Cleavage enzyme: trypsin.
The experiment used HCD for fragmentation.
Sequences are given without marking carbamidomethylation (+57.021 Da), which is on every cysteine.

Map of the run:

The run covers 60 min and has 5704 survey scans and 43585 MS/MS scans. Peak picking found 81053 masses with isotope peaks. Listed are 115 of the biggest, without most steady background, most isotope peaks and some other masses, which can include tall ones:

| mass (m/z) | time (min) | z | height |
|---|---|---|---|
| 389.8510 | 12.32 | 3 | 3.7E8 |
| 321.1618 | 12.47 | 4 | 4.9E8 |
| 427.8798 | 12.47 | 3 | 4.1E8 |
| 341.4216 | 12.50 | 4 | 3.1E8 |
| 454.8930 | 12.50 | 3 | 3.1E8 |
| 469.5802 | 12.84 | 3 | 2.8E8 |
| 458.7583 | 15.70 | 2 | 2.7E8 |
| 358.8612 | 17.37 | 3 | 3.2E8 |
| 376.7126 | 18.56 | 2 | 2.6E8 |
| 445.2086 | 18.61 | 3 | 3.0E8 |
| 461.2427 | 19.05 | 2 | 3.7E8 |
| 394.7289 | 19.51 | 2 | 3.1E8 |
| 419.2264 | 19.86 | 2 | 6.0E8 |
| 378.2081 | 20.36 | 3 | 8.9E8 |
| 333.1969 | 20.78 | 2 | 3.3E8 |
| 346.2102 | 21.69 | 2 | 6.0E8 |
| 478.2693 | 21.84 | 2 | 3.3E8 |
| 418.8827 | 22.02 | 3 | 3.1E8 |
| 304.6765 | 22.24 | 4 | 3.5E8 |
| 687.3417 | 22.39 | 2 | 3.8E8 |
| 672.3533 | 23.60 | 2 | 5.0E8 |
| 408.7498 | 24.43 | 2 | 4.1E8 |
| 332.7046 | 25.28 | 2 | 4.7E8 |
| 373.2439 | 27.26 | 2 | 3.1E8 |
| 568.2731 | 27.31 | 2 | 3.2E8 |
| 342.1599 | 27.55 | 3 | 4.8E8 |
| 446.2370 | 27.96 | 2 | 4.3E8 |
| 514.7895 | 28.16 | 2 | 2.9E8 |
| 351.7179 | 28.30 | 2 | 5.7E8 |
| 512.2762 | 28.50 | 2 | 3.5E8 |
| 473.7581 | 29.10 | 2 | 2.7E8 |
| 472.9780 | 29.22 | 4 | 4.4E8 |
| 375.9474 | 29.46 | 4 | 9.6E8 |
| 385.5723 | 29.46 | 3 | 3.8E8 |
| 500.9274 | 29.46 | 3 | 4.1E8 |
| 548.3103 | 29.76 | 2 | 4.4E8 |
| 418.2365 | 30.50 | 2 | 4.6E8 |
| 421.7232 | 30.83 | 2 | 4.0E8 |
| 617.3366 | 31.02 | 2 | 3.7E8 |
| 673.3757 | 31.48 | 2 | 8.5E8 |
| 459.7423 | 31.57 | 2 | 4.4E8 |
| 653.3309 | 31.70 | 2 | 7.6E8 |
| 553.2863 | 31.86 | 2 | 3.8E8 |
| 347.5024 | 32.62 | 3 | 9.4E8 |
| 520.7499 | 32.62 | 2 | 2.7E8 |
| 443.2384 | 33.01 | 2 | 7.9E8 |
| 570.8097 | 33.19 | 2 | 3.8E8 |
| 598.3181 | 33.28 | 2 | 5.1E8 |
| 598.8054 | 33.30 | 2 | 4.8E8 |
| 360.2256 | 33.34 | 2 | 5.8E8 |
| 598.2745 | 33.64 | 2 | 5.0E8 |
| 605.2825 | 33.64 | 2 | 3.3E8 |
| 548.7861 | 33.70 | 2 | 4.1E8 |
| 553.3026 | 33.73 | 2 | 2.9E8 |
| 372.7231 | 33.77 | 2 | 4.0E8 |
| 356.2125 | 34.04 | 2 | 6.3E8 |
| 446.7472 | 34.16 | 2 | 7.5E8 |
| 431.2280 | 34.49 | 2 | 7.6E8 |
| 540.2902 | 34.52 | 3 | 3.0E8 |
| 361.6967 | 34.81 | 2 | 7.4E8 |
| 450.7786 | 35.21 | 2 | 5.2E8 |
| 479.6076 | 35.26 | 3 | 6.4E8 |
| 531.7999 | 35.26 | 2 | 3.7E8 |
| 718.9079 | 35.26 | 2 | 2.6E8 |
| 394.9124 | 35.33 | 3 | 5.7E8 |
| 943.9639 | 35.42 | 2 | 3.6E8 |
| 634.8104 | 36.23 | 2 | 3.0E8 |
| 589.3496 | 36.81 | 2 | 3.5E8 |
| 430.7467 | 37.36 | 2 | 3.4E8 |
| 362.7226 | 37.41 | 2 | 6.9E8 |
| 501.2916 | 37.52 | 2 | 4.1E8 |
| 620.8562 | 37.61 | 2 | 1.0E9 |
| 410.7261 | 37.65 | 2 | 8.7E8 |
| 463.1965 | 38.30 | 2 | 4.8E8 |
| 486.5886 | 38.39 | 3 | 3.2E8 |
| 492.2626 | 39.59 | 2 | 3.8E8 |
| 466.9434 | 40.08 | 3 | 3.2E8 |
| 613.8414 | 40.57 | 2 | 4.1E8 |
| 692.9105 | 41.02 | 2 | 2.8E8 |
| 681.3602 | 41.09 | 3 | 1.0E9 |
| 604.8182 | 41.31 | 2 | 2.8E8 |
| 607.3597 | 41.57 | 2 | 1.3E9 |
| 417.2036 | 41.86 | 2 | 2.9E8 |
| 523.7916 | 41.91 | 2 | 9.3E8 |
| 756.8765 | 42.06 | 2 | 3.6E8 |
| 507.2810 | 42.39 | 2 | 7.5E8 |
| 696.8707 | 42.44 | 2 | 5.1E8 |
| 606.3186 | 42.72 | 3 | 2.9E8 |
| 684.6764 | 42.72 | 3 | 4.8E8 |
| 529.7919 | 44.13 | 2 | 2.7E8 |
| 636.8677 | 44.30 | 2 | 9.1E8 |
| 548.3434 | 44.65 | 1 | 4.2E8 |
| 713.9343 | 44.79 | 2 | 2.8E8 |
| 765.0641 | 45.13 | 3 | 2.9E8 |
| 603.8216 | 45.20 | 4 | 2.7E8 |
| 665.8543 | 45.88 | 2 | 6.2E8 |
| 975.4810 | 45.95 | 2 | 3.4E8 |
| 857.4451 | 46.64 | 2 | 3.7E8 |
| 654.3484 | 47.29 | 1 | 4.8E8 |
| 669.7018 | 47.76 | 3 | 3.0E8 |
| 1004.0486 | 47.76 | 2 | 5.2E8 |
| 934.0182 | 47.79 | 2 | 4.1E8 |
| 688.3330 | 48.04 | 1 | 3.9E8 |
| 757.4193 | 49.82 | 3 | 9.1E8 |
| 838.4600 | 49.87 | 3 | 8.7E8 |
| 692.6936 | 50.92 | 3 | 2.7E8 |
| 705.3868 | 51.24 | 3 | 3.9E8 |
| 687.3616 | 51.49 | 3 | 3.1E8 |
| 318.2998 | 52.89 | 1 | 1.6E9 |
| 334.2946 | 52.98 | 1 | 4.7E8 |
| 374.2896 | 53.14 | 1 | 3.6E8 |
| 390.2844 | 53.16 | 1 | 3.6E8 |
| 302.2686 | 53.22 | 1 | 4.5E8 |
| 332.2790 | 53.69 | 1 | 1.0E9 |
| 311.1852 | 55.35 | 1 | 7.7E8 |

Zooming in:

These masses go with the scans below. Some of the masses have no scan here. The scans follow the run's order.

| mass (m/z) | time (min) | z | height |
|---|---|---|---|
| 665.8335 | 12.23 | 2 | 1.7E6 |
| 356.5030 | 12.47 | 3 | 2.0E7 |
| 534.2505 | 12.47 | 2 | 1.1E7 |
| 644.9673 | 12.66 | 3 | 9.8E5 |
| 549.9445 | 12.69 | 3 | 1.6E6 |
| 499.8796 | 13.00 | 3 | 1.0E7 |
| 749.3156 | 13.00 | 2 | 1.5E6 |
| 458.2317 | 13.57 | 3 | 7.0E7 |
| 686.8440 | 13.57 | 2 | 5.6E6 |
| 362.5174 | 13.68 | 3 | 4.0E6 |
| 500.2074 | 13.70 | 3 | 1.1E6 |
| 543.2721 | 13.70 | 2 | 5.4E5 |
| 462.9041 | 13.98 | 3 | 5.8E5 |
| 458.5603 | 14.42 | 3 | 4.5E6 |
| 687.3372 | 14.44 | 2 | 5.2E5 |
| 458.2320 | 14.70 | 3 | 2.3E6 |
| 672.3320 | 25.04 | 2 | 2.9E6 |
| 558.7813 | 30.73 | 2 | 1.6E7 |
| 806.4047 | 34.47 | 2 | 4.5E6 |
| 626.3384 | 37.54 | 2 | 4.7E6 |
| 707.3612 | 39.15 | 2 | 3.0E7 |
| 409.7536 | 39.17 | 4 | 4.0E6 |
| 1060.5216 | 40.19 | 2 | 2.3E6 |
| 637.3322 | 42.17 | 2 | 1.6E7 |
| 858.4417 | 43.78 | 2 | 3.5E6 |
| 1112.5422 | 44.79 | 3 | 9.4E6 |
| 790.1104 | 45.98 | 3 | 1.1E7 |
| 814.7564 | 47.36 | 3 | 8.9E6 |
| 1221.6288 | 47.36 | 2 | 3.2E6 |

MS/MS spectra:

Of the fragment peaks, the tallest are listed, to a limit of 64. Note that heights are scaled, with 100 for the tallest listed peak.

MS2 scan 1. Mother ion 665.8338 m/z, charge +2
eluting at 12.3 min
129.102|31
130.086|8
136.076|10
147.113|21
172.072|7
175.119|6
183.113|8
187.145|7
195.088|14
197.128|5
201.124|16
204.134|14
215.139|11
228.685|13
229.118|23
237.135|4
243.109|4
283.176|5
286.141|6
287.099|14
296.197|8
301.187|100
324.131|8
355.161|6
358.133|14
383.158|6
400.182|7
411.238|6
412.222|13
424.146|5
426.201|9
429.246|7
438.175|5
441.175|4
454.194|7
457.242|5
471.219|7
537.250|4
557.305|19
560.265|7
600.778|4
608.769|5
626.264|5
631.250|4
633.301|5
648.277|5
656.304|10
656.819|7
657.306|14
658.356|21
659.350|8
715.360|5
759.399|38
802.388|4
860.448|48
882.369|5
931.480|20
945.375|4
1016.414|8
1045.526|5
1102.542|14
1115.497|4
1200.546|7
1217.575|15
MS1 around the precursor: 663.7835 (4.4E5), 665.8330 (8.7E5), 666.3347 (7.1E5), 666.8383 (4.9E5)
Ion assignments:
m/z 301.187: y3
m/z 860.448: y9
m/z 759.399: y8
m/z 129.102: y1-H2O
m/z 229.118: b2
m/z 658.356: y7
m/z 147.113: y1
m/z 931.480: y10
m/z 557.305: y6
m/z 201.124: a2
m/z 1217.575: y13
m/z 287.099: DGN internal
m/z 358.133: DGNA internal
m/z 1102.542: y12
m/z 204.134: y2
m/z 412.222: y4-NH3
m/z 130.086: y1-NH3
m/z 400.182: b4
m/z 1200.546: y13-NH3
m/z 454.194: b5-NH3
m/z 172.072: GN internal
m/z 471.219: b5
m/z 429.246: y4
m/z 383.158: b4-NH3
m/z 286.141: b3
m/z 411.238: y4-H2O
m/z 1045.526: y11
m/z 283.176: y3-H2O
m/z 457.242: y10-H2O++
m/z 600.778: y13-NH3++
m/z 243.109: GNA internal
Candidates:
* IDGNATTTGAQPGK	firm, 99%

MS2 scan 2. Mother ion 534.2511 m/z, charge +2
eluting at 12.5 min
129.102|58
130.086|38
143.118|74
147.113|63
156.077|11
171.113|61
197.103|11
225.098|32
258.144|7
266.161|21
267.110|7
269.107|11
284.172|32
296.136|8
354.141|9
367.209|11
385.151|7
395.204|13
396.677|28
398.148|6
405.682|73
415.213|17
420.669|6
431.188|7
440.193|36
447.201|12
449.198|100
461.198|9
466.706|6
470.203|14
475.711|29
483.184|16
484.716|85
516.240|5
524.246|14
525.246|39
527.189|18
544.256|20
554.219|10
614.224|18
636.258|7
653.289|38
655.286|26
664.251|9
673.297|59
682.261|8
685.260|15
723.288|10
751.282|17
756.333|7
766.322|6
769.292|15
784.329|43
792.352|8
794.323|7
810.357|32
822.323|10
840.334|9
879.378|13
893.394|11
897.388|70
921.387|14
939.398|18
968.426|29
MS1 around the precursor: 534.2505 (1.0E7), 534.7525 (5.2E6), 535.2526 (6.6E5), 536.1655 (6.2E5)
Ion assignments:
m/z 449.198: y7++
m/z 484.716: y8++
m/z 143.118: a2
m/z 405.682: y6++
m/z 897.388: y7
m/z 147.113: y1
m/z 171.113: b2
m/z 673.297: y5
m/z 129.102: y1-H2O
m/z 784.329: b7
m/z 525.246: precursor-H2O++
m/z 130.086: y1-NH3
m/z 653.289: b6
m/z 440.193: y7-H2O++
m/z 284.172: y2
m/z 810.357: y6
m/z 225.098: SH internal
m/z 968.426: y8
m/z 475.711: y8-H2O++
m/z 396.677: y6-H2O++
m/z 655.286: y5-H2O
m/z 266.161: y2-H2O
m/z 544.256: y4
m/z 527.189: HEEM internal
m/z 415.213: y3
m/z 483.184: SHEE internal
m/z 524.246: b5
m/z 921.387: b8
m/z 879.378: y7-H2O
m/z 395.204: b4
m/z 367.209: a4
m/z 893.394: a8
m/z 269.107: MH internal
m/z 197.103: SH-CO internal
m/z 461.198: b8++
m/z 354.141: SHE internal
m/z 792.352: y6-H2O
m/z 296.136: ASH internal
m/z 756.333: a7
m/z 267.110: HE internal
m/z 258.144: b3
m/z 398.148: EMH internal
m/z 766.322: b7-H2O
Candidates:
* VASHEEMHK	firm, 99%

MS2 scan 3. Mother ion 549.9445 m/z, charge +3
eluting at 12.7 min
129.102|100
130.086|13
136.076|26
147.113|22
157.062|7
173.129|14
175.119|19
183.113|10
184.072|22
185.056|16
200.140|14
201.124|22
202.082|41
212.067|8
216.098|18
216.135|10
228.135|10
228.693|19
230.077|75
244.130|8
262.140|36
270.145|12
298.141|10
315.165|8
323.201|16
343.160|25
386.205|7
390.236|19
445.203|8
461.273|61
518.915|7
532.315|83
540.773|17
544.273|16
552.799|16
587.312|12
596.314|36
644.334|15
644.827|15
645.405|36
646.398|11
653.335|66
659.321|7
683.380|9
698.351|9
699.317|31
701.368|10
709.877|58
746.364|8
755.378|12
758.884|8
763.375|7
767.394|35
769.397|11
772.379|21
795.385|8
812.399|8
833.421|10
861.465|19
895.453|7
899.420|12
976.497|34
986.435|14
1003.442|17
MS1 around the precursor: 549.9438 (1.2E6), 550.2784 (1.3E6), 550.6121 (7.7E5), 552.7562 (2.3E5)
Ion assignments:
m/z 129.102: y1-H2O
m/z 532.315: y5
m/z 230.077: b2
m/z 653.335: y12++
m/z 461.273: y4
m/z 709.877: y13++
m/z 202.082: a2
m/z 262.140: y2
m/z 596.314: y11++
m/z 767.394: y14++
m/z 976.497: y9
m/z 343.160: b3
m/z 147.113: y1
m/z 390.236: y3
m/z 861.465: y8
m/z 1003.442: b9
m/z 544.273: precursor-NH3+++
m/z 552.799: y10++
m/z 323.201: y6++
m/z 644.827: y12-NH3++
m/z 644.334: y12-H2O++
m/z 200.140: AK internal
m/z 130.086: y1-NH3
m/z 587.312: y11-H2O++
m/z 228.135: LN internal
m/z 216.135: SK internal
m/z 701.368: y13-NH3++
m/z 445.203: NSKD internal
m/z 758.884: y14-NH3++
m/z 315.165: a3
m/z 212.067: b2-H2O
m/z 244.130: y2-H2O
m/z 386.205: AAKD internal
Candidates:
* NDLNSKDSELAAKDK	firm, 99%

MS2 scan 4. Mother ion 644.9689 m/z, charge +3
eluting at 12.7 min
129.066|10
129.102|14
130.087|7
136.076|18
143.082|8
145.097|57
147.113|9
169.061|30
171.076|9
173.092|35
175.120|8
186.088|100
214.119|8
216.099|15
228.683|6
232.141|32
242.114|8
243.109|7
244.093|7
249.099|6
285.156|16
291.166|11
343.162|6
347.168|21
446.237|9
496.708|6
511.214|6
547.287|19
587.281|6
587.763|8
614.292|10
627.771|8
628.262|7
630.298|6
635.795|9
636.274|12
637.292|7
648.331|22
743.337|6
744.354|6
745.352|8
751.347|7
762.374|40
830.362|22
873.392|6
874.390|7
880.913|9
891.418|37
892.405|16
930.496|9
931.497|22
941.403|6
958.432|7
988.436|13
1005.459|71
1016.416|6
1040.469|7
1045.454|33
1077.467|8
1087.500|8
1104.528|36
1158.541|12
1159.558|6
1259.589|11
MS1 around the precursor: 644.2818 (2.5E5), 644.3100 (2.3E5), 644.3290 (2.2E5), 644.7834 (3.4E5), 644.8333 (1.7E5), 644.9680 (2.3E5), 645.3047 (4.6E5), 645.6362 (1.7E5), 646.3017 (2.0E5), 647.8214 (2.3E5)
Ion assignments:
m/z 145.097: a2
m/z 173.092: b2
m/z 1045.454: y10
m/z 830.362: y8
m/z 129.102: y1-H2O
m/z 1158.541: y11
m/z 1259.589: y12
m/z 291.166: y3
m/z 614.292: y6
m/z 147.113: y1
m/z 880.913: y18++
m/z 242.114: b3-H2O
m/z 243.109: AGN internal
m/z 958.432: y9
m/z 751.347: y15++
m/z 130.087: y1-NH3
m/z 941.403: y9-NH3
m/z 743.337: y7
m/z 343.162: b4-H2O
m/z 630.298: y12++
Candidates:
* TASTAGNATLSQSEDAHSGK	firm, 99%

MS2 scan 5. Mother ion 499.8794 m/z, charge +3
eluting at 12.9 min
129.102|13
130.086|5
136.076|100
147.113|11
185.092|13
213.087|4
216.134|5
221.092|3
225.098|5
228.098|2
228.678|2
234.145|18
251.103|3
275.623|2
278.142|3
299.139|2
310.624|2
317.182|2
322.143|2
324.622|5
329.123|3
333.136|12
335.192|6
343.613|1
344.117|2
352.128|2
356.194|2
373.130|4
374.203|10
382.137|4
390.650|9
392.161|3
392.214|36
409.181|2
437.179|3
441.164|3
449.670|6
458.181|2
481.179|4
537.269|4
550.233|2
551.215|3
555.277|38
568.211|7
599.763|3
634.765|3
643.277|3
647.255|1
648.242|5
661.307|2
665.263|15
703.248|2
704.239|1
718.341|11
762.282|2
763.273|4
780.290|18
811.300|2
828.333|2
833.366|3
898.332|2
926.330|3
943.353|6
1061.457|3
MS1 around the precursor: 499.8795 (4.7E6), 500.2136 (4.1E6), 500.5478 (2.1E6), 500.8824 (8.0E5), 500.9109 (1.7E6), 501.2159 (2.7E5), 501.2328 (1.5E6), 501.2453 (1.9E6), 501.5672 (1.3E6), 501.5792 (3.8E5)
Ion assignments:
m/z 136.076: Y immonium
m/z 555.277: y5
m/z 392.214: y4
m/z 234.145: y2
m/z 780.290: b7
m/z 665.263: b6
m/z 129.102: y1-H2O
m/z 185.092: a2
m/z 333.136: b6++
m/z 718.341: y6
m/z 147.113: y1
m/z 374.203: y4-H2O
m/z 390.650: b7++
m/z 943.353: b8
m/z 335.192: y3
m/z 225.098: SH internal
m/z 324.622: b6-NH3++
m/z 216.134: y2-H2O
m/z 130.086: y1-NH3
m/z 648.242: b6-NH3
m/z 537.269: y5-H2O
m/z 382.137: b7-NH3++
m/z 481.179: HNND internal
m/z 213.087: b2
m/z 643.277: y11++
m/z 278.142: y5++
m/z 833.366: y7
m/z 221.092: YG internal
m/z 1061.457: y9
m/z 437.179: b4
m/z 599.763: y10++
m/z 634.765: y11-NH3++
m/z 926.330: b8-NH3
m/z 762.282: b7-H2O
m/z 409.181: a4
m/z 317.182: y3-H2O
m/z 647.255: b6-H2O
Candidates:
* DPSHNNDYYGTSK	firm, 99%

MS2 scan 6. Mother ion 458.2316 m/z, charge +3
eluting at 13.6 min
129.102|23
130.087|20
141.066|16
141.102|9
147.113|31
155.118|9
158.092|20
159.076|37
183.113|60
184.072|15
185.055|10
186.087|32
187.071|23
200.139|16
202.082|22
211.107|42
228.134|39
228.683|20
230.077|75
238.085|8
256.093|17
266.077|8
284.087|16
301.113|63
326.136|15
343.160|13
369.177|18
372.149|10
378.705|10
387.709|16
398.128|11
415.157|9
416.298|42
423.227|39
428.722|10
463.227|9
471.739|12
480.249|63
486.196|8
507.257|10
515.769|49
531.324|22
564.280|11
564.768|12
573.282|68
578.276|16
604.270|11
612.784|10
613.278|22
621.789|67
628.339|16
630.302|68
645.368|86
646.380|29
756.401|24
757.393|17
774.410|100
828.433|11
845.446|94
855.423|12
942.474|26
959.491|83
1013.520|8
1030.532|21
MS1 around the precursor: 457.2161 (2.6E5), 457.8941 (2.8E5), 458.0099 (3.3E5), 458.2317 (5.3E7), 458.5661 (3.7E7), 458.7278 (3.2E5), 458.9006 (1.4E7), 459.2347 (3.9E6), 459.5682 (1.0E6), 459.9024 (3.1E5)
Ion assignments:
m/z 774.410: y6
m/z 845.446: y7
m/z 645.368: y5
m/z 959.491: y8
m/z 230.077: ND internal
m/z 573.282: y10++
m/z 630.302: y11++
m/z 621.789: y11-NH3++
m/z 301.113: NDA internal
m/z 480.249: y8++
m/z 515.769: y9++
m/z 211.107: b2-NH3
m/z 416.298: y3
m/z 228.134: b2
m/z 423.227: y7++
m/z 159.076: DA-CO internal
m/z 186.087: AN internal
m/z 147.113: y1
m/z 756.401: y6-H2O
m/z 129.102: y1-H2O
m/z 187.071: DA internal
m/z 202.082: ND-CO internal
m/z 531.324: y4
m/z 1030.532: y9
m/z 130.087: y1-NH3
m/z 158.092: AN-CO internal
m/z 387.709: y6++
m/z 200.139: a2
m/z 628.339: y5-NH3
m/z 326.136: b3-NH3
m/z 343.160: b3
m/z 471.739: y8-NH3++
m/z 564.768: y10-NH3++
m/z 564.280: y10-H2O++
m/z 372.149: DANA internal
m/z 378.705: y6-H2O++
m/z 507.257: y9-NH3++
m/z 415.157: NDAN internal
Candidates:
* LNDANAENDRLK	firm, 99%

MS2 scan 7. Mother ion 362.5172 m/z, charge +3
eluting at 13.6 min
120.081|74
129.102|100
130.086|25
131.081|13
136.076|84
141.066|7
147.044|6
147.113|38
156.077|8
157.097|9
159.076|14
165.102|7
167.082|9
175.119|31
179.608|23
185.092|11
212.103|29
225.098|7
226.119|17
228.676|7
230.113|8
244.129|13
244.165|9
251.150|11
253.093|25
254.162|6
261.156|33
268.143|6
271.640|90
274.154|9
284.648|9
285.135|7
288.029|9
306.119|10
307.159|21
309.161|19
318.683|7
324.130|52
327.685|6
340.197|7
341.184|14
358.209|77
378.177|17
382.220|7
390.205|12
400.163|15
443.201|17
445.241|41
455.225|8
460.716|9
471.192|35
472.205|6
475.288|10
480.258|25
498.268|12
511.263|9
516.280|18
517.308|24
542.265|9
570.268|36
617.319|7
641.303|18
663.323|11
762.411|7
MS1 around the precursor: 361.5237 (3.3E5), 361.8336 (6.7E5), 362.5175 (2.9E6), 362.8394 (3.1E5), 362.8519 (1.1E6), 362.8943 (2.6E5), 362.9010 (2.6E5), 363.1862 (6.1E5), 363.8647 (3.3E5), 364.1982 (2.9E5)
Ion assignments:
m/z 129.102: y1-H2O
m/z 358.209: y3
m/z 120.081: F immonium
m/z 324.130: b3
m/z 445.241: y4
m/z 147.113: y1
m/z 570.268: b5
m/z 261.156: y2
m/z 212.103: PN internal
m/z 253.093: DH internal
m/z 130.086: y1-NH3
m/z 179.608: y3++
m/z 516.280: y5
m/z 641.303: b6
m/z 400.163: DHF internal
m/z 159.076: a2
m/z 341.184: y3-NH3
m/z 131.081: y2++
m/z 244.129: y2-NH3
m/z 498.268: y5-H2O
m/z 185.092: SP internal
m/z 306.119: b3-H2O
m/z 157.097: SP-CO internal
m/z 167.082: SP-H2O internal
m/z 225.098: DH-CO internal
m/z 285.135: HF internal
m/z 762.411: y7
m/z 340.197: y3-H2O
Candidates:
* ADHFVASPNK	firm, 99%

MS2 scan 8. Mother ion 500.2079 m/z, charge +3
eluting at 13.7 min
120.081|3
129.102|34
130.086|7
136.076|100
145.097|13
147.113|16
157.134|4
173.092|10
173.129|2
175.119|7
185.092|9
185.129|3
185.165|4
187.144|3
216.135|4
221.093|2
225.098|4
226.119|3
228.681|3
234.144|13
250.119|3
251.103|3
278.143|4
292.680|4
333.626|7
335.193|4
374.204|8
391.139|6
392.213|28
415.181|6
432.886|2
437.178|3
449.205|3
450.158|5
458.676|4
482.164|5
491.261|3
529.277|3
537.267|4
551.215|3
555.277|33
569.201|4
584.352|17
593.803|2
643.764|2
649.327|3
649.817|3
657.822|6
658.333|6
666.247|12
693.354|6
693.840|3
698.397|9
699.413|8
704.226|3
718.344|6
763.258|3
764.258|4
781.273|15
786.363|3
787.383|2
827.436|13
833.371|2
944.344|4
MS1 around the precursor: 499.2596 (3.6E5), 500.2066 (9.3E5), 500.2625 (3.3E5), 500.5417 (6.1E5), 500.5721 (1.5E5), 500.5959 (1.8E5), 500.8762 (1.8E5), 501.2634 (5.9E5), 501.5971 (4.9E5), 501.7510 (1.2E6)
Compared with scan 5, the neutral mass is about 0.99 Da heavier. Recurring here: scan 5's y1, y2, y3, y4, y5, y5++, y6 and y7. Shifted by that mass, divided by the ion's charge: scan 5's b6 to 666.247, b6++ to 333.626, b7 to 781.273, b7++ to 391.139, b8 to 944.344.
Ion assignments:
m/z 136.076: Y immonium
m/z 129.102: y1-H2O
m/z 555.277: y5
m/z 392.213: y4
m/z 147.113: y1
m/z 781.273: b7
m/z 234.144: y2
m/z 666.247: b6
m/z 185.092: a2
m/z 374.204: y4-H2O
m/z 130.086: y1-NH3
m/z 333.626: b6++
m/z 718.344: y6
m/z 391.139: b7++
m/z 482.164: HNN[+0.9840]D internal
m/z 764.258: b7-NH3
m/z 225.098: SH internal
m/z 335.193: y3
m/z 537.267: y5-H2O
m/z 216.135: y2-H2O
m/z 278.143: y5++
m/z 944.344: b8
m/z 551.215: b5
m/z 437.178: b4
m/z 763.258: b7-H2O
m/z 221.093: YG internal
m/z 643.764: y11++
m/z 833.371: y7
Candidates:
* DPSHNN[+0.9840]DYYGTSK	good, 85%
* DPSHN[+0.9840]NDYYGTSK	speculative, 15%

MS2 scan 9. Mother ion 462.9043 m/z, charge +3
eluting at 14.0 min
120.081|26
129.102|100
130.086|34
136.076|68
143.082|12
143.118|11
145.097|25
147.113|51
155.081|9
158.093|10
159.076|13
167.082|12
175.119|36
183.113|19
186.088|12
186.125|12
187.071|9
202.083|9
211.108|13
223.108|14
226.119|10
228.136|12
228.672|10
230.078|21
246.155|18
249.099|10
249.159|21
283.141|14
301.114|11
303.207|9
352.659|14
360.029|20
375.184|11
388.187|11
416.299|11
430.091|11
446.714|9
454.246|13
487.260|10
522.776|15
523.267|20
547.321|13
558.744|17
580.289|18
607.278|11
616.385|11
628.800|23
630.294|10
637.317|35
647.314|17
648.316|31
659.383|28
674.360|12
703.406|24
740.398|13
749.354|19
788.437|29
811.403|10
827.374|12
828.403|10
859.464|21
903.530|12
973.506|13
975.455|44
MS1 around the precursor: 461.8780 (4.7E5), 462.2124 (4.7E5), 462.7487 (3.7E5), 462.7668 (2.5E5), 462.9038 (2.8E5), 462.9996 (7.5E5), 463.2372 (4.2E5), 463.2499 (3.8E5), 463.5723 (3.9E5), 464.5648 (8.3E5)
Ion assignments: -
Candidates: unassigned

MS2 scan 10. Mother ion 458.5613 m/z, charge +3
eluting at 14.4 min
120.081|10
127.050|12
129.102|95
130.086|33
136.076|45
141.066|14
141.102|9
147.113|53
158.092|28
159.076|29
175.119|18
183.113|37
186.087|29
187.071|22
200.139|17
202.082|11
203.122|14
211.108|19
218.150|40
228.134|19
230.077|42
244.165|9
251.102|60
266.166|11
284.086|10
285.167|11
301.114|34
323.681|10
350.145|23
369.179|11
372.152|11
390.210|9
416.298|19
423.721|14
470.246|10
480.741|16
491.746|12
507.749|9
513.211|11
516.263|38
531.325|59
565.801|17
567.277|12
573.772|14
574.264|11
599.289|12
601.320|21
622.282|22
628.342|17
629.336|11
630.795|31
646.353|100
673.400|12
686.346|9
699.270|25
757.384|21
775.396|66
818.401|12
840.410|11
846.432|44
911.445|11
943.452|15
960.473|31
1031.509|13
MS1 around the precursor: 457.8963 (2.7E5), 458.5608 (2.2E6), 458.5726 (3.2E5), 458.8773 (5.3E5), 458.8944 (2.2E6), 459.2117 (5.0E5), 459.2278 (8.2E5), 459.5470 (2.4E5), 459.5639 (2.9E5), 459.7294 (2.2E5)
Against scan 6, the neutral mass is about 0.99 Da heavier. Recurring here: that scan's b2, y1, y3 and y4. Moved by the same mass, divided by the ion's charge: scan 6's y5 to 646.353, y6 to 775.396, y7 to 846.432, y7++ to 423.721, y8 to 960.473.
Ion assignments:
m/z 646.353: y5
m/z 129.102: y1-H2O
m/z 775.396: y6
m/z 531.325: y4
m/z 147.113: y1
m/z 846.432: y7
m/z 230.077: ND internal
m/z 516.263: y9++
m/z 301.114: NDA internal
m/z 130.086: y1-NH3
m/z 960.473: y8
m/z 630.795: y11++
m/z 186.087: AN internal
m/z 159.076: DA-CO internal
m/z 158.092: AN-CO internal
m/z 622.282: y11-NH3++
m/z 187.071: DA internal
m/z 757.384: y6-H2O
m/z 211.108: b2-NH3
m/z 228.134: b2
m/z 416.298: y3
m/z 200.139: a2
m/z 628.342: y5-H2O
m/z 480.741: y8++
m/z 943.452: y8-NH3
m/z 423.721: y7++
m/z 573.772: y10++
m/z 1031.509: y9
m/z 372.152: DANA internal
m/z 202.082: ND-CO internal
m/z 266.166: y4++
m/z 323.681: y5++
m/z 507.749: y9-NH3++
Candidates:
* LNDANAEN[+0.9840]DRLK	firm, 99%

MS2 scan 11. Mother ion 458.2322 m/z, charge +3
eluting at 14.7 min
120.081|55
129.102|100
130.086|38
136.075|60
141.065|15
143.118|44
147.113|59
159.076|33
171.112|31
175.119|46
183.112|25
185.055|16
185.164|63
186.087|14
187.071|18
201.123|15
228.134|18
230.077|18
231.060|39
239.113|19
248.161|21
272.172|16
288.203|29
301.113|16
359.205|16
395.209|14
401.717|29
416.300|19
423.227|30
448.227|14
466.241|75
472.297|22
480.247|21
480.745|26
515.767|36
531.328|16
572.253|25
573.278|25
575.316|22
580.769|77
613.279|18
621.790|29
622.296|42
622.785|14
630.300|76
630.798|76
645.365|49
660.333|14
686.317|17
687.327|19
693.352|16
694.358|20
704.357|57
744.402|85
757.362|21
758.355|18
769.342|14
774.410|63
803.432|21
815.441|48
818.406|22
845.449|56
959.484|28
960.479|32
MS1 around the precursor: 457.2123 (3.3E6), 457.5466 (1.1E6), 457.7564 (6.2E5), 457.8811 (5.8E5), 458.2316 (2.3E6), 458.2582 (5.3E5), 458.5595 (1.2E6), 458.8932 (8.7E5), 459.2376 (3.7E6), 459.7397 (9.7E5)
Same precursor as scan 6. Shared peaks include scan 6's y6, y7, y7++, y8, y8++, y9++, y10++ and y11++.
Ion assignments:
m/z 129.102: y1-H2O
m/z 630.798: y11++ M+1
m/z 630.300: y11++
m/z 774.410: y6
m/z 147.113: y1
m/z 845.449: y7
m/z 645.365: y5
m/z 622.296: y11-NH3++ M+1
m/z 130.086: y1-NH3
m/z 515.767: y9++
m/z 960.479: y8 M+1
m/z 423.227: y7++
m/z 621.790: y11-NH3++
m/z 959.484: y8
m/z 573.278: y10++
m/z 480.247: y8++
m/z 416.300: y3
m/z 228.134: b2
m/z 531.328: y4
m/z 301.113: NDA internal
Candidates:
* LNDANAENDRLK	firm, 99%

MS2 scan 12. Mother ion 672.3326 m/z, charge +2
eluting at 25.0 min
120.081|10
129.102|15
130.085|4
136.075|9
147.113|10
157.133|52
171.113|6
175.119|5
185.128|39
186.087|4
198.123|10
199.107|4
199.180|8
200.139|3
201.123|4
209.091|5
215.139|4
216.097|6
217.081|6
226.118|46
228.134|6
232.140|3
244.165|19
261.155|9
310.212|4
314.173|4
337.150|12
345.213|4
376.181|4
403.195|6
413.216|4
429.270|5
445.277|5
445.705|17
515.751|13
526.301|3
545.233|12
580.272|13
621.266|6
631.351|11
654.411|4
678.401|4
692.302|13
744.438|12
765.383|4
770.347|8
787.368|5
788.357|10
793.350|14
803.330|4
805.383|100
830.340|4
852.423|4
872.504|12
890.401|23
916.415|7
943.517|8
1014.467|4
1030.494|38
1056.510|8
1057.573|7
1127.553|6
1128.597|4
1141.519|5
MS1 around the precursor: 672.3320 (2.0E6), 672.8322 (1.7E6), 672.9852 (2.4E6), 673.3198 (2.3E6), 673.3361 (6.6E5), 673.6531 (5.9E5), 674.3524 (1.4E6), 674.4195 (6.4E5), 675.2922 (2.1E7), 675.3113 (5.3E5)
Ion assignments:
m/z 805.383: y7
m/z 157.133: a2
m/z 226.118: PQ internal
m/z 185.128: b2
m/z 1030.494: y9
m/z 129.102: y1-H2O
m/z 580.272: y5
m/z 515.751: y9++
m/z 545.233: PQGFD internal
m/z 120.081: F immonium
m/z 198.123: PQ-CO internal
m/z 147.113: y1
m/z 788.357: y7-NH3
m/z 261.155: y2
m/z 916.415: y8-NH3
m/z 403.195: y7++
m/z 1141.519: y10-H2O
m/z 787.368: y7-H2O
m/z 376.181: y3
m/z 130.085: y1-NH3
m/z 314.173: b3
m/z 186.087: QG internal
Candidates:
* ALEPQPQGFDNK	firm, 99%

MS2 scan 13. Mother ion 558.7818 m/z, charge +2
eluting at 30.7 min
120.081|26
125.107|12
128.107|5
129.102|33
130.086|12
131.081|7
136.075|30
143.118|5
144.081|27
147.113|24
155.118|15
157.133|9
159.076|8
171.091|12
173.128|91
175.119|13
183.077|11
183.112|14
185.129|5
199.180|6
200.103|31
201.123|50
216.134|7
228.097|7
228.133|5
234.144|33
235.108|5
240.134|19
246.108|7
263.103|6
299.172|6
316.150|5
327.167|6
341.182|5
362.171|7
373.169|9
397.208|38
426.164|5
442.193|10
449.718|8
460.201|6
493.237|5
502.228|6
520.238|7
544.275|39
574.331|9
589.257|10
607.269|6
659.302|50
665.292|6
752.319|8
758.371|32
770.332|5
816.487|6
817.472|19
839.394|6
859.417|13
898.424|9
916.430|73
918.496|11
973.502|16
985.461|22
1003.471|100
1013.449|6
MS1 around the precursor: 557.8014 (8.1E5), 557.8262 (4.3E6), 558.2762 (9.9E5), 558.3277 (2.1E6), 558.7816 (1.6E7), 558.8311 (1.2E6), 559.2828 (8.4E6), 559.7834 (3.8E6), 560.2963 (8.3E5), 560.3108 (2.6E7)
Ion assignments:
m/z 1003.471: y9
m/z 173.128: a2
m/z 201.123: b2
m/z 659.302: y5
m/z 544.275: y4
m/z 397.208: y3
m/z 234.144: y2
m/z 129.102: y1-H2O
m/z 758.371: y6
m/z 136.075: Y immonium
m/z 120.081: F immonium
m/z 147.113: y1
m/z 985.461: y9-H2O
m/z 240.134: b3-H2O
m/z 183.112: b2-H2O
m/z 859.417: y7
m/z 130.086: y1-NH3
m/z 898.424: y8-H2O
m/z 373.169: GTVD internal
m/z 159.076: GT internal
m/z 449.718: y8-H2O++
m/z 246.108: SGT internal
m/z 228.097: SGT-H2O internal
m/z 362.171: VDF internal
m/z 216.134: y2-H2O
m/z 131.081: GT-CO internal
m/z 263.103: DF internal
m/z 341.182: b4-H2O
m/z 493.237: y9-H2O++
m/z 426.164: DFY internal
m/z 235.108: DF-CO internal
m/z 316.150: TVD internal
Candidates:
* LSGTVDFYSK	firm, 99%

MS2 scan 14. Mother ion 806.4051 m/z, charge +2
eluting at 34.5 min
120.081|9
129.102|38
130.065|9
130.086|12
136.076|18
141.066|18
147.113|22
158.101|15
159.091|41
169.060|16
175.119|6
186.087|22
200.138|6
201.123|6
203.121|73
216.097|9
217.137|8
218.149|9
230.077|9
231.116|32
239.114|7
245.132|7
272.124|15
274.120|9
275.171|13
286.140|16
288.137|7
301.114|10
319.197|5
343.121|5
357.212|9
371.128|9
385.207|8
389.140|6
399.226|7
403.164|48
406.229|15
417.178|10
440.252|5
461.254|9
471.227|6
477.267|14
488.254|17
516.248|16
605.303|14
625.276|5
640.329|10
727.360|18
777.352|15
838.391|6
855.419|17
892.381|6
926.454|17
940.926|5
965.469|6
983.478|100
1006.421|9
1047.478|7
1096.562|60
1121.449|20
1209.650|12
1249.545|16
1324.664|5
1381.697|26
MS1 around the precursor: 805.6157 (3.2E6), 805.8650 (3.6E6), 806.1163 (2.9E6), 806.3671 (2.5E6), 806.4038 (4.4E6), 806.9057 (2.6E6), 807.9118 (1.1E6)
Ion assignments:
m/z 983.478: y10
m/z 203.121: a2
m/z 1096.562: y11
m/z 403.164: b4
m/z 129.102: y1-H2O
m/z 231.116: b2
m/z 1381.697: y14
m/z 147.113: y1
m/z 727.360: y7
m/z 136.076: Y immonium
m/z 926.454: y9
m/z 488.254: a5
m/z 855.419: y8
m/z 286.140: GDI internal
m/z 516.248: b5
m/z 272.124: VGD internal
m/z 406.229: y4
m/z 477.267: y5
m/z 1209.650: y12
m/z 130.086: y1-NH3
m/z 640.329: y6
m/z 216.097: QS internal
m/z 218.149: y2
m/z 385.207: VGDI internal
m/z 288.137: b3
m/z 399.226: GDII internal
m/z 838.391: y8-NH3
m/z 201.123: y2-NH3
m/z 200.138: y2-H2O
m/z 965.469: y10-H2O
m/z 319.197: y3
m/z 1324.664: y13
Candidates:
* MVGDIIGAQSYASTAK	firm, 99%
Probable second peptide in the scan: ANDSWMLATHNVSTNTNIKDNDGDGSWGAK [z=4] - b2 186.087, y3 275.171, b3 301.114, y6 605.303, y8 777.352, y9 892.381, y10 1006.421, y11 1121.449, y12 1249.545

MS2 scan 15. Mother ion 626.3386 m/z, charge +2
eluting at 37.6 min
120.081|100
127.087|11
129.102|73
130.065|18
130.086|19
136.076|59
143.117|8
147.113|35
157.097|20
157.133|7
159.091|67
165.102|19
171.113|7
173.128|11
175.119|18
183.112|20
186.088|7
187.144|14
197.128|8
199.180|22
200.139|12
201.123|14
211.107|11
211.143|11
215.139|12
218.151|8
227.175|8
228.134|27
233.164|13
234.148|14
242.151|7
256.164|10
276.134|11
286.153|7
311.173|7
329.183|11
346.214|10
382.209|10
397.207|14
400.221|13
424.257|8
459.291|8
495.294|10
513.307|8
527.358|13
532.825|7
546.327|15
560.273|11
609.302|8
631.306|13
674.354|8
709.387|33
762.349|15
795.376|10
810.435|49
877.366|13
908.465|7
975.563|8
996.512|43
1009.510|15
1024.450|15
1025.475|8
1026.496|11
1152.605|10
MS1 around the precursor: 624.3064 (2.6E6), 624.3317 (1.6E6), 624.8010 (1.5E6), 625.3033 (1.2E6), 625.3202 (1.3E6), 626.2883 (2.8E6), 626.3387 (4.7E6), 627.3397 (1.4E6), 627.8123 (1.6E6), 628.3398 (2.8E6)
Ion assignments:
m/z 129.102: a2
m/z 159.091: W immonium
m/z 136.076: Y immonium
m/z 810.435: y7
m/z 996.512: y8
m/z 147.113: y1
m/z 709.387: y6
m/z 157.097: b2
m/z 130.086: y1-NH3
m/z 546.327: y5
m/z 397.207: y7-NH3++
m/z 201.123: y2-NH3
m/z 400.221: SLQA internal
m/z 200.139: y2-H2O
m/z 329.183: y3-NH3
m/z 1152.605: y10
m/z 256.164: b3
m/z 218.151: y2
m/z 459.291: y4
m/z 286.153: VW internal
m/z 242.151: LQ internal
Candidates:
* VGVWTYSLQAK	firm, 99%

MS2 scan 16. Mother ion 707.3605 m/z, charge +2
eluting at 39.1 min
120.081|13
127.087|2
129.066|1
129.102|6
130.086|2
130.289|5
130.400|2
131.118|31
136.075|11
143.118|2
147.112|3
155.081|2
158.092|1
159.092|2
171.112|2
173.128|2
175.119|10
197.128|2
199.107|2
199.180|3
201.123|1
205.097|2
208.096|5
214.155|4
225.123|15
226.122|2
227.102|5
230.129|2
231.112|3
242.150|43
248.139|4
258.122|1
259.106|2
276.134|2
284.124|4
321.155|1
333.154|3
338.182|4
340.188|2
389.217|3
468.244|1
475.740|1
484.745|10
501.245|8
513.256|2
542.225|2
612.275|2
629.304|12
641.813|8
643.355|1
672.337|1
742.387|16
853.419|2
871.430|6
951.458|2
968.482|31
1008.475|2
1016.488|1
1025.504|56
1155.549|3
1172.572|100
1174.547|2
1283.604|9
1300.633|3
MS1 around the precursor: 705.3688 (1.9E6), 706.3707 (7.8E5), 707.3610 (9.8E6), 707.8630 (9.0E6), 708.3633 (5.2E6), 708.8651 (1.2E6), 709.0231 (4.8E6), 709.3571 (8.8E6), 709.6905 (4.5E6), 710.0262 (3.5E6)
Ion assignments:
m/z 1172.572: y9
m/z 1025.504: y8
m/z 242.150: b2
m/z 968.482: y7
m/z 742.387: y5
m/z 225.123: b2-NH3
m/z 120.081: F immonium
m/z 629.304: y4
m/z 136.075: Y immonium
m/z 484.745: y7++
m/z 175.119: y1
m/z 1283.604: y10-NH3
m/z 641.813: y10-H2O++
m/z 501.245: y3
m/z 871.430: y6
m/z 227.102: PE internal
m/z 284.124: GPE internal
m/z 214.155: a2
m/z 338.182: y2
m/z 248.139: QF-CO internal
m/z 1155.549: y9-NH3
m/z 1300.633: y10
m/z 389.217: b3
m/z 333.154: QFG internal
m/z 513.256: y8++
m/z 155.081: GP internal
m/z 1008.475: y8-NH3
m/z 276.134: QF internal
m/z 199.107: PE-CO internal
m/z 340.188: PEL internal
m/z 853.419: y6-H2O
m/z 127.087: GP-CO internal
m/z 612.275: y4-NH3
m/z 205.097: FG internal
m/z 951.458: y7-NH3
m/z 468.244: PELQ internal
m/z 475.740: y7-H2O++
m/z 672.337: b6
m/z 158.092: y1-NH3
m/z 321.155: y2-NH3
Candidates:
* IQFGPELQYYR	firm, 99%

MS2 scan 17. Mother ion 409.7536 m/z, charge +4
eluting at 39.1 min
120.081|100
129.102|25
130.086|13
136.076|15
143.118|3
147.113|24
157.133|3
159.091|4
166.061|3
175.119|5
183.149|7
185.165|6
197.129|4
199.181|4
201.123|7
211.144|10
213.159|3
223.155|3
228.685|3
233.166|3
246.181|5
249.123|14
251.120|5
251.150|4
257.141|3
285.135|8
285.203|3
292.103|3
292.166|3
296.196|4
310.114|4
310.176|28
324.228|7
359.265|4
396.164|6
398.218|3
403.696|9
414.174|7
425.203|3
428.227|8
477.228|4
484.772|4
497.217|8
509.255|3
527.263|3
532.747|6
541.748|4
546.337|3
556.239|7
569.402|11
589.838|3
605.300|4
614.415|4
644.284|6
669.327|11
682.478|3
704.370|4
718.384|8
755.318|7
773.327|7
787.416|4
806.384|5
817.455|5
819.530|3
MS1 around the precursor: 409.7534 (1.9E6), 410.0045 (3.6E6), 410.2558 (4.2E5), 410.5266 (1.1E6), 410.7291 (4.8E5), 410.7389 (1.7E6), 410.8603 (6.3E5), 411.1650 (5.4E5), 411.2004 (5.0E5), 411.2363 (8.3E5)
Ion assignments:
m/z 129.102: a2
m/z 147.113: y1
m/z 130.086: y1-NH3
m/z 569.402: y5
m/z 324.228: LPI internal
m/z 817.455: b8
m/z 246.181: y2
m/z 704.370: b7
m/z 359.265: y3
m/z 310.114: GDH internal
m/z 296.196: PVV internal
m/z 605.300: b6
m/z 614.415: y11++
m/z 546.337: PVVIH internal
m/z 285.203: y5++
m/z 682.478: y6
m/z 819.530: y7
Candidates:
* VGDHPVVIHLPIIVK	firm, 99%

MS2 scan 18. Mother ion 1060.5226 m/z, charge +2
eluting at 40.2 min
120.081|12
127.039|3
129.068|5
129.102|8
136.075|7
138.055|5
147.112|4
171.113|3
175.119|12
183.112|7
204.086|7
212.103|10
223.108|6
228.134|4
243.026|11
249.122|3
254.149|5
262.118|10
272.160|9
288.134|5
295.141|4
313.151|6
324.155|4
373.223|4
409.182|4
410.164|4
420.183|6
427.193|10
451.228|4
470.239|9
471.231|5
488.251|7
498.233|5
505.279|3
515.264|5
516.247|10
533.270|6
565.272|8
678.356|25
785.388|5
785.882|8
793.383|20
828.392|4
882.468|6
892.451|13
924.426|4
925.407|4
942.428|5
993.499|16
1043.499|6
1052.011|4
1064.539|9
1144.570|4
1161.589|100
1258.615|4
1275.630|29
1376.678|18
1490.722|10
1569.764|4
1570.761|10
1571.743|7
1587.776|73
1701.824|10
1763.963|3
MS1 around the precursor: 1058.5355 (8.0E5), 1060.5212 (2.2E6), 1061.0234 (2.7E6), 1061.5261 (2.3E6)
Ion assignments:
m/z 1161.589: y10
m/z 1587.776: y14
m/z 1275.630: y11
m/z 678.356: y5
m/z 793.383: y6
m/z 1376.678: y12
m/z 993.499: y8
m/z 892.451: y7
m/z 120.081: F immonium
m/z 175.119: y1
m/z 262.118: FN internal
m/z 1490.722: y13
m/z 212.103: NP internal
m/z 516.247: b5-NH3
m/z 1701.824: y15
m/z 427.193: NPNT internal
m/z 1570.761: y14-NH3
m/z 272.160: b3
m/z 1064.539: y9
m/z 785.882: y14-NH3++
m/z 565.272: y4
m/z 313.151: PNT internal
m/z 533.270: b5
m/z 785.388: y14-H2O++
m/z 254.149: b3-H2O
m/z 942.428: b9-NH3
m/z 515.264: b5-H2O
m/z 1569.764: y14-H2O
m/z 451.228: y3
m/z 228.134: LN internal
m/z 828.392: b8-NH3
m/z 1144.570: y10-NH3
m/z 1258.615: y11-NH3
m/z 295.141: PNT-H2O internal
m/z 1052.011: precursor-NH3++
m/z 505.279: a5
m/z 249.122: TF internal
m/z 171.113: b2
Candidates:
* IGTFNPNTNPATVDLNFER	firm, 99%

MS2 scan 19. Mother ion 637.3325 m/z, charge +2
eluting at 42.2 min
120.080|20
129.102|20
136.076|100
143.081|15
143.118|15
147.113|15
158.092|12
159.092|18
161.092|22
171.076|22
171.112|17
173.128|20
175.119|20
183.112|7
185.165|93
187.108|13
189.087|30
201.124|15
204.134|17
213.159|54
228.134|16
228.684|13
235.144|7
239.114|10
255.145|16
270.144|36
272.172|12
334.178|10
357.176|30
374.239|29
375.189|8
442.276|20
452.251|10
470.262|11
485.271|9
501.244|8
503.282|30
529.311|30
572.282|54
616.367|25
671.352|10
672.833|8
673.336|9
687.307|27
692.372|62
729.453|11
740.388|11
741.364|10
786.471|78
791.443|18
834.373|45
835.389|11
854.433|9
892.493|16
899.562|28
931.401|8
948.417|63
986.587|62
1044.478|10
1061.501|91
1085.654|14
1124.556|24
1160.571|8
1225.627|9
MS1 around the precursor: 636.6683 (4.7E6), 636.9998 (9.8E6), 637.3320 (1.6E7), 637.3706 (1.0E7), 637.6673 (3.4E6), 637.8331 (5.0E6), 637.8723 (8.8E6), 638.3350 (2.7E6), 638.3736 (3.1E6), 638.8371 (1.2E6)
Ion assignments:
m/z 136.076: Y immonium
m/z 185.165: a2
m/z 1061.501: y8
m/z 948.417: y7
m/z 572.282: y4
m/z 213.159: b2
m/z 834.373: y6
m/z 687.307: y5
m/z 120.080: F immonium
m/z 175.119: y1
m/z 158.092: y1-NH3
m/z 1044.478: y8-NH3
m/z 501.244: y3
m/z 1160.571: y9
Candidates:
* LVLNFDAYYR	firm, 99%

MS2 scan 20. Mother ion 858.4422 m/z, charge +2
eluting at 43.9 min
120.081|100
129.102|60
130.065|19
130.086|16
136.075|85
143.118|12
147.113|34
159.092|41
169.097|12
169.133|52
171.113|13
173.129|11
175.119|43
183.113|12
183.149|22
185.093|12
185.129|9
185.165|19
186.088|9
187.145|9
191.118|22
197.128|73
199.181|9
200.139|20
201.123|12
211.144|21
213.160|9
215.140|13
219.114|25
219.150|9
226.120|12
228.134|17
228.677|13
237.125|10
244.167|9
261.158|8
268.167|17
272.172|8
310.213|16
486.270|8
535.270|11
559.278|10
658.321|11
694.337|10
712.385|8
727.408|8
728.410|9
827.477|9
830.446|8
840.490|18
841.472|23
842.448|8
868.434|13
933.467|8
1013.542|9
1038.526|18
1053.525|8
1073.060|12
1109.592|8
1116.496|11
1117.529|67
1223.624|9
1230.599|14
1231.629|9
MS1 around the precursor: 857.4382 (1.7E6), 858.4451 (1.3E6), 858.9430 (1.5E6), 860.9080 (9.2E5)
Ion assignments:
m/z 120.081: F immonium
m/z 136.075: Y immonium
m/z 1117.529: y9
m/z 129.102: y1-H2O
m/z 147.113: y1
m/z 219.114: b2
m/z 191.118: a2
m/z 268.167: APV internal
m/z 130.086: y1-NH3
m/z 310.213: PVI internal
m/z 1230.599: y10
m/z 658.321: y5
m/z 559.278: y9++
m/z 486.270: b5
m/z 261.158: y2
Candidates:
* AFAPVIPSFQYAYNK	fair, 65%
* other	speculative, 35%

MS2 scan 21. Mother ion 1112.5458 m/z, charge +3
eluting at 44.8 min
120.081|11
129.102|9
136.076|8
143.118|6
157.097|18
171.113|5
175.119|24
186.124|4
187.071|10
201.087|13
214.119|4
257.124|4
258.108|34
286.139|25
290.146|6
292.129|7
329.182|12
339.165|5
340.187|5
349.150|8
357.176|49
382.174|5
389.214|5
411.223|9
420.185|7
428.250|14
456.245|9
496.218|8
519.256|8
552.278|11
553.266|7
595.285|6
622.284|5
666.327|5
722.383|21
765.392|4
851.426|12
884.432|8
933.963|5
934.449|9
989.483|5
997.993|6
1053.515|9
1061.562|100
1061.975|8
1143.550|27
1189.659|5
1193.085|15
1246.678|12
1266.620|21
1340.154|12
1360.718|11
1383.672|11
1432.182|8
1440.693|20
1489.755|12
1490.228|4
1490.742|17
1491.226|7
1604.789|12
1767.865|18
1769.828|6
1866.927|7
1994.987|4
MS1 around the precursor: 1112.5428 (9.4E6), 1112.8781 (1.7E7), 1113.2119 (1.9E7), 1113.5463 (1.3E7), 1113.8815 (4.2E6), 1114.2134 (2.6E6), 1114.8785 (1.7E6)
Ion assignments:
m/z 1061.562: y9
m/z 357.176: b4
m/z 258.108: GEA internal
m/z 1143.550: y19++
m/z 286.139: b3
m/z 175.119: y1
m/z 722.383: y6
m/z 1266.620: y21++
m/z 1440.693: y24++
m/z 1767.865: y15
m/z 157.097: b2
m/z 1193.085: y20++
m/z 428.250: a5
m/z 201.087: EA internal
m/z 329.182: a4
m/z 851.426: y7
m/z 1246.678: y11
m/z 1604.789: y14
m/z 1340.154: y22++
m/z 1489.755: y13
m/z 1383.672: y23++
m/z 120.081: F immonium
m/z 1360.718: y12
m/z 552.278: y4
m/z 187.071: GE internal
m/z 129.102: a2
m/z 1053.515: y18-NH3++
m/z 456.245: b5
m/z 884.432: y15++
m/z 136.076: Y immonium
m/z 519.256: VYQQ internal
m/z 1432.182: y24-NH3++
m/z 349.150: NSF internal
m/z 496.218: NSFF internal
m/z 292.129: YQ internal
m/z 420.185: YQQ internal
m/z 553.266: b6-NH3
m/z 1866.927: y16
m/z 997.993: y17++
m/z 143.118: AV-CO internal
m/z 290.146: y2
m/z 340.187: PIE internal
m/z 989.483: y17-NH3++
m/z 389.214: y3
m/z 382.174: SFF internal
m/z 933.963: y16++
m/z 339.165: b4-H2O
m/z 1189.659: y10
m/z 171.113: AV internal
m/z 214.119: VN internal
m/z 1490.228: y25++
m/z 257.124: QQ internal
m/z 1994.987: y17
m/z 186.124: GK internal
Candidates:
* VGEAVNSFFVYQQVYDENGKPIEGLYVDR	firm, 99%

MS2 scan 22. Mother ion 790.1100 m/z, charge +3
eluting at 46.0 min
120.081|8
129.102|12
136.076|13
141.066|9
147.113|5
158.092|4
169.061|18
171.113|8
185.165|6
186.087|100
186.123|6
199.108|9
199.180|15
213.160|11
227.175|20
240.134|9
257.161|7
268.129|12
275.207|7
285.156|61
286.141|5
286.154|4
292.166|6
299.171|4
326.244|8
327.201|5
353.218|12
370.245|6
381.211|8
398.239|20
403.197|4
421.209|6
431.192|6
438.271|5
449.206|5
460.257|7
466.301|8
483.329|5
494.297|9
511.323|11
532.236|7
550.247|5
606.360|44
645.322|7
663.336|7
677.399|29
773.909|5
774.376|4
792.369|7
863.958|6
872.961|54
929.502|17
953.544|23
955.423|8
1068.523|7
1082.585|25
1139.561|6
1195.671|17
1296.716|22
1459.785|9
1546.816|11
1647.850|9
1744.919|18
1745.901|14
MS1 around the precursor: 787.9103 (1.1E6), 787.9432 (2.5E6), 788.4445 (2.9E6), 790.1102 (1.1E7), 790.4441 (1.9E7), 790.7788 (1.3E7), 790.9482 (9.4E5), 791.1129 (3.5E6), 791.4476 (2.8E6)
Ion assignments:
m/z 186.087: b2
m/z 285.156: b3
m/z 872.961: y15++
m/z 606.360: y5
m/z 677.399: y6
m/z 1082.585: y9
m/z 953.544: y8
m/z 1296.716: y11
m/z 227.175: LL internal
m/z 398.239: b4
m/z 169.061: b2-NH3
m/z 1744.919: y15
m/z 1195.671: y10
m/z 929.502: y16++
m/z 199.180: LL-CO internal
m/z 136.076: Y immonium
m/z 353.218: LAPA internal
m/z 129.102: y1-H2O
m/z 268.129: b3-NH3
m/z 511.323: b5
m/z 1546.816: y13
m/z 213.160: VL internal
m/z 199.108: PT internal
m/z 240.134: APA internal
m/z 494.297: b5-NH3
m/z 1459.785: y12
m/z 1647.850: y14
m/z 171.113: PT-CO internal
m/z 381.211: b4-NH3
m/z 326.244: VLL internal
m/z 257.161: a3
m/z 275.207: y2
m/z 663.336: PTSYTL internal
m/z 460.257: PAYK internal
m/z 185.165: VL-CO internal
m/z 370.245: a4
m/z 863.958: y15-H2O++
m/z 292.166: YK internal
m/z 550.247: PTSYT internal
m/z 147.113: y1
m/z 327.201: NVL internal
m/z 438.271: y3
m/z 286.141: PTS internal
m/z 483.329: a5
m/z 773.909: y13++
m/z 403.197: APAY internal
m/z 158.092: a2
Candidates:
* ANVLLLPTSYTLEYLAPAYKK	firm, 99%

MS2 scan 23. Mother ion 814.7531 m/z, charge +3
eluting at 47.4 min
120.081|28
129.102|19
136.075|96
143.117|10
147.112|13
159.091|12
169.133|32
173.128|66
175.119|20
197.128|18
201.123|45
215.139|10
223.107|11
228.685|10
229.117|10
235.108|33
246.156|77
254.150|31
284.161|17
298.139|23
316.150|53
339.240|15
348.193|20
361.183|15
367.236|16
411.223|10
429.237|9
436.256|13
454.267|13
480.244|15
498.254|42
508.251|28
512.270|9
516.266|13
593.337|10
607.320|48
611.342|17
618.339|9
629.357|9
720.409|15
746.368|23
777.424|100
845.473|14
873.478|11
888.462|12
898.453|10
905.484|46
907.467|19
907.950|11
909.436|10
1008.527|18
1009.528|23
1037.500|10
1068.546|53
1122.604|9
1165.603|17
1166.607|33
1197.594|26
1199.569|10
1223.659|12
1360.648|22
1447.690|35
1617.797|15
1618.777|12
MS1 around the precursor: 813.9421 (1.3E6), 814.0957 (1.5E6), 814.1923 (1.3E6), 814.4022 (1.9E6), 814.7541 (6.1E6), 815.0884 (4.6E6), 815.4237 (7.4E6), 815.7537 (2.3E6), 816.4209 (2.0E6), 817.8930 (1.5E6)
Ion assignments:
m/z 777.424: y7
m/z 136.075: Y immonium
m/z 246.156: y2
m/z 173.128: a2
m/z 316.150: b3
m/z 1068.546: y9
m/z 607.320: y5
m/z 905.484: y8
m/z 201.123: b2
m/z 498.254: b5-H2O
m/z 1447.690: y12
m/z 169.133: PV-CO internal
m/z 254.150: PVG internal
m/z 120.081: F immonium
m/z 508.251: y4
m/z 1197.594: y10
m/z 298.139: b3-H2O
m/z 1360.648: y11
m/z 175.119: y1
m/z 907.467: y16++
m/z 197.128: PV internal
m/z 611.342: b6-H2O
m/z 367.236: IPVG internal
m/z 361.183: y3
m/z 720.409: y6
m/z 1617.797: y14
m/z 516.266: b5
m/z 454.267: PVGLS internal
m/z 888.462: y8-NH3
m/z 229.117: DL internal
m/z 411.223: b4-H2O
m/z 898.453: y16-H2O++
m/z 429.237: b4
m/z 629.357: b6
Candidates:
* TVDLSIPVGLSYEYQGIVFDAR	good, 90%
* TVDLSIPVGLSYEYQGLVFDAR	speculative, 10%

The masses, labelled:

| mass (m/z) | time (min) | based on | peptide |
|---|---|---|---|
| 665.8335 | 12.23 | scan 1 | IDGNATTTGAQPGK |
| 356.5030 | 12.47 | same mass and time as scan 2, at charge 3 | VASHEEMHK |
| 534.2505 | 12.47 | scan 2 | VASHEEMHK |
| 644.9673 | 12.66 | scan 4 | TASTAGNATLSQSEDAHSGK |
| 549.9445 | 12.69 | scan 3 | NDLNSKDSELAAKDK |
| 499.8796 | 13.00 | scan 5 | DPSHNNDYYGTSK |
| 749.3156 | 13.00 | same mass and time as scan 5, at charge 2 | DPSHNNDYYGTSK |
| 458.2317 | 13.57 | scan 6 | LNDANAENDRLK |
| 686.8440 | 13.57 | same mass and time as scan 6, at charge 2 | LNDANAENDRLK |
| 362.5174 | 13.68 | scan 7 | ADHFVASPNK |
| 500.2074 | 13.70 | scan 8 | DPSHNN[+0.9840]DYYGTSK (site uncertain) |
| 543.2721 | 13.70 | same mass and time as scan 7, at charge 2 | ADHFVASPNK |
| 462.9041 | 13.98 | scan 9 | unassigned |
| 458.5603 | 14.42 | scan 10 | LNDANAEN[+0.9840]DRLK |
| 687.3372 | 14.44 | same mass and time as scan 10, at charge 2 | LNDANAEN[+0.9840]DRLK |
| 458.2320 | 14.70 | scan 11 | LNDANAENDRLK |
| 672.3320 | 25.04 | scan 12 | ALEPQPQGFDNK |
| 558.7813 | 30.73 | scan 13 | LSGTVDFYSK |
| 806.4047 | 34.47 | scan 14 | MVGDIIGAQSYASTAK |
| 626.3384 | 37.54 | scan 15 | VGVWTYSLQAK |
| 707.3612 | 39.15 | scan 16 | IQFGPELQYYR |
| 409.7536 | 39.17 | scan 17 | VGDHPVVIHLPIIVK |
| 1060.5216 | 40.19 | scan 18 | IGTFNPNTNPATVDLNFER |
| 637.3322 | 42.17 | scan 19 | LVLNFDAYYR |
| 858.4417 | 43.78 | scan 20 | AFAPVIPSFQYAYNK (uncertain) |
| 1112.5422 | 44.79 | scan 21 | VGEAVNSFFVYQQVYDENGKPIEGLYVDR |
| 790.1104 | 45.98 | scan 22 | ANVLLLPTSYTLEYLAPAYKK |
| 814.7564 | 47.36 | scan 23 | TVDLSIPVGLSYEYQGIVFDAR |
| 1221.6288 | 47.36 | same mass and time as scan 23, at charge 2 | TVDLSIPVGLSYEYQGIVFDAR |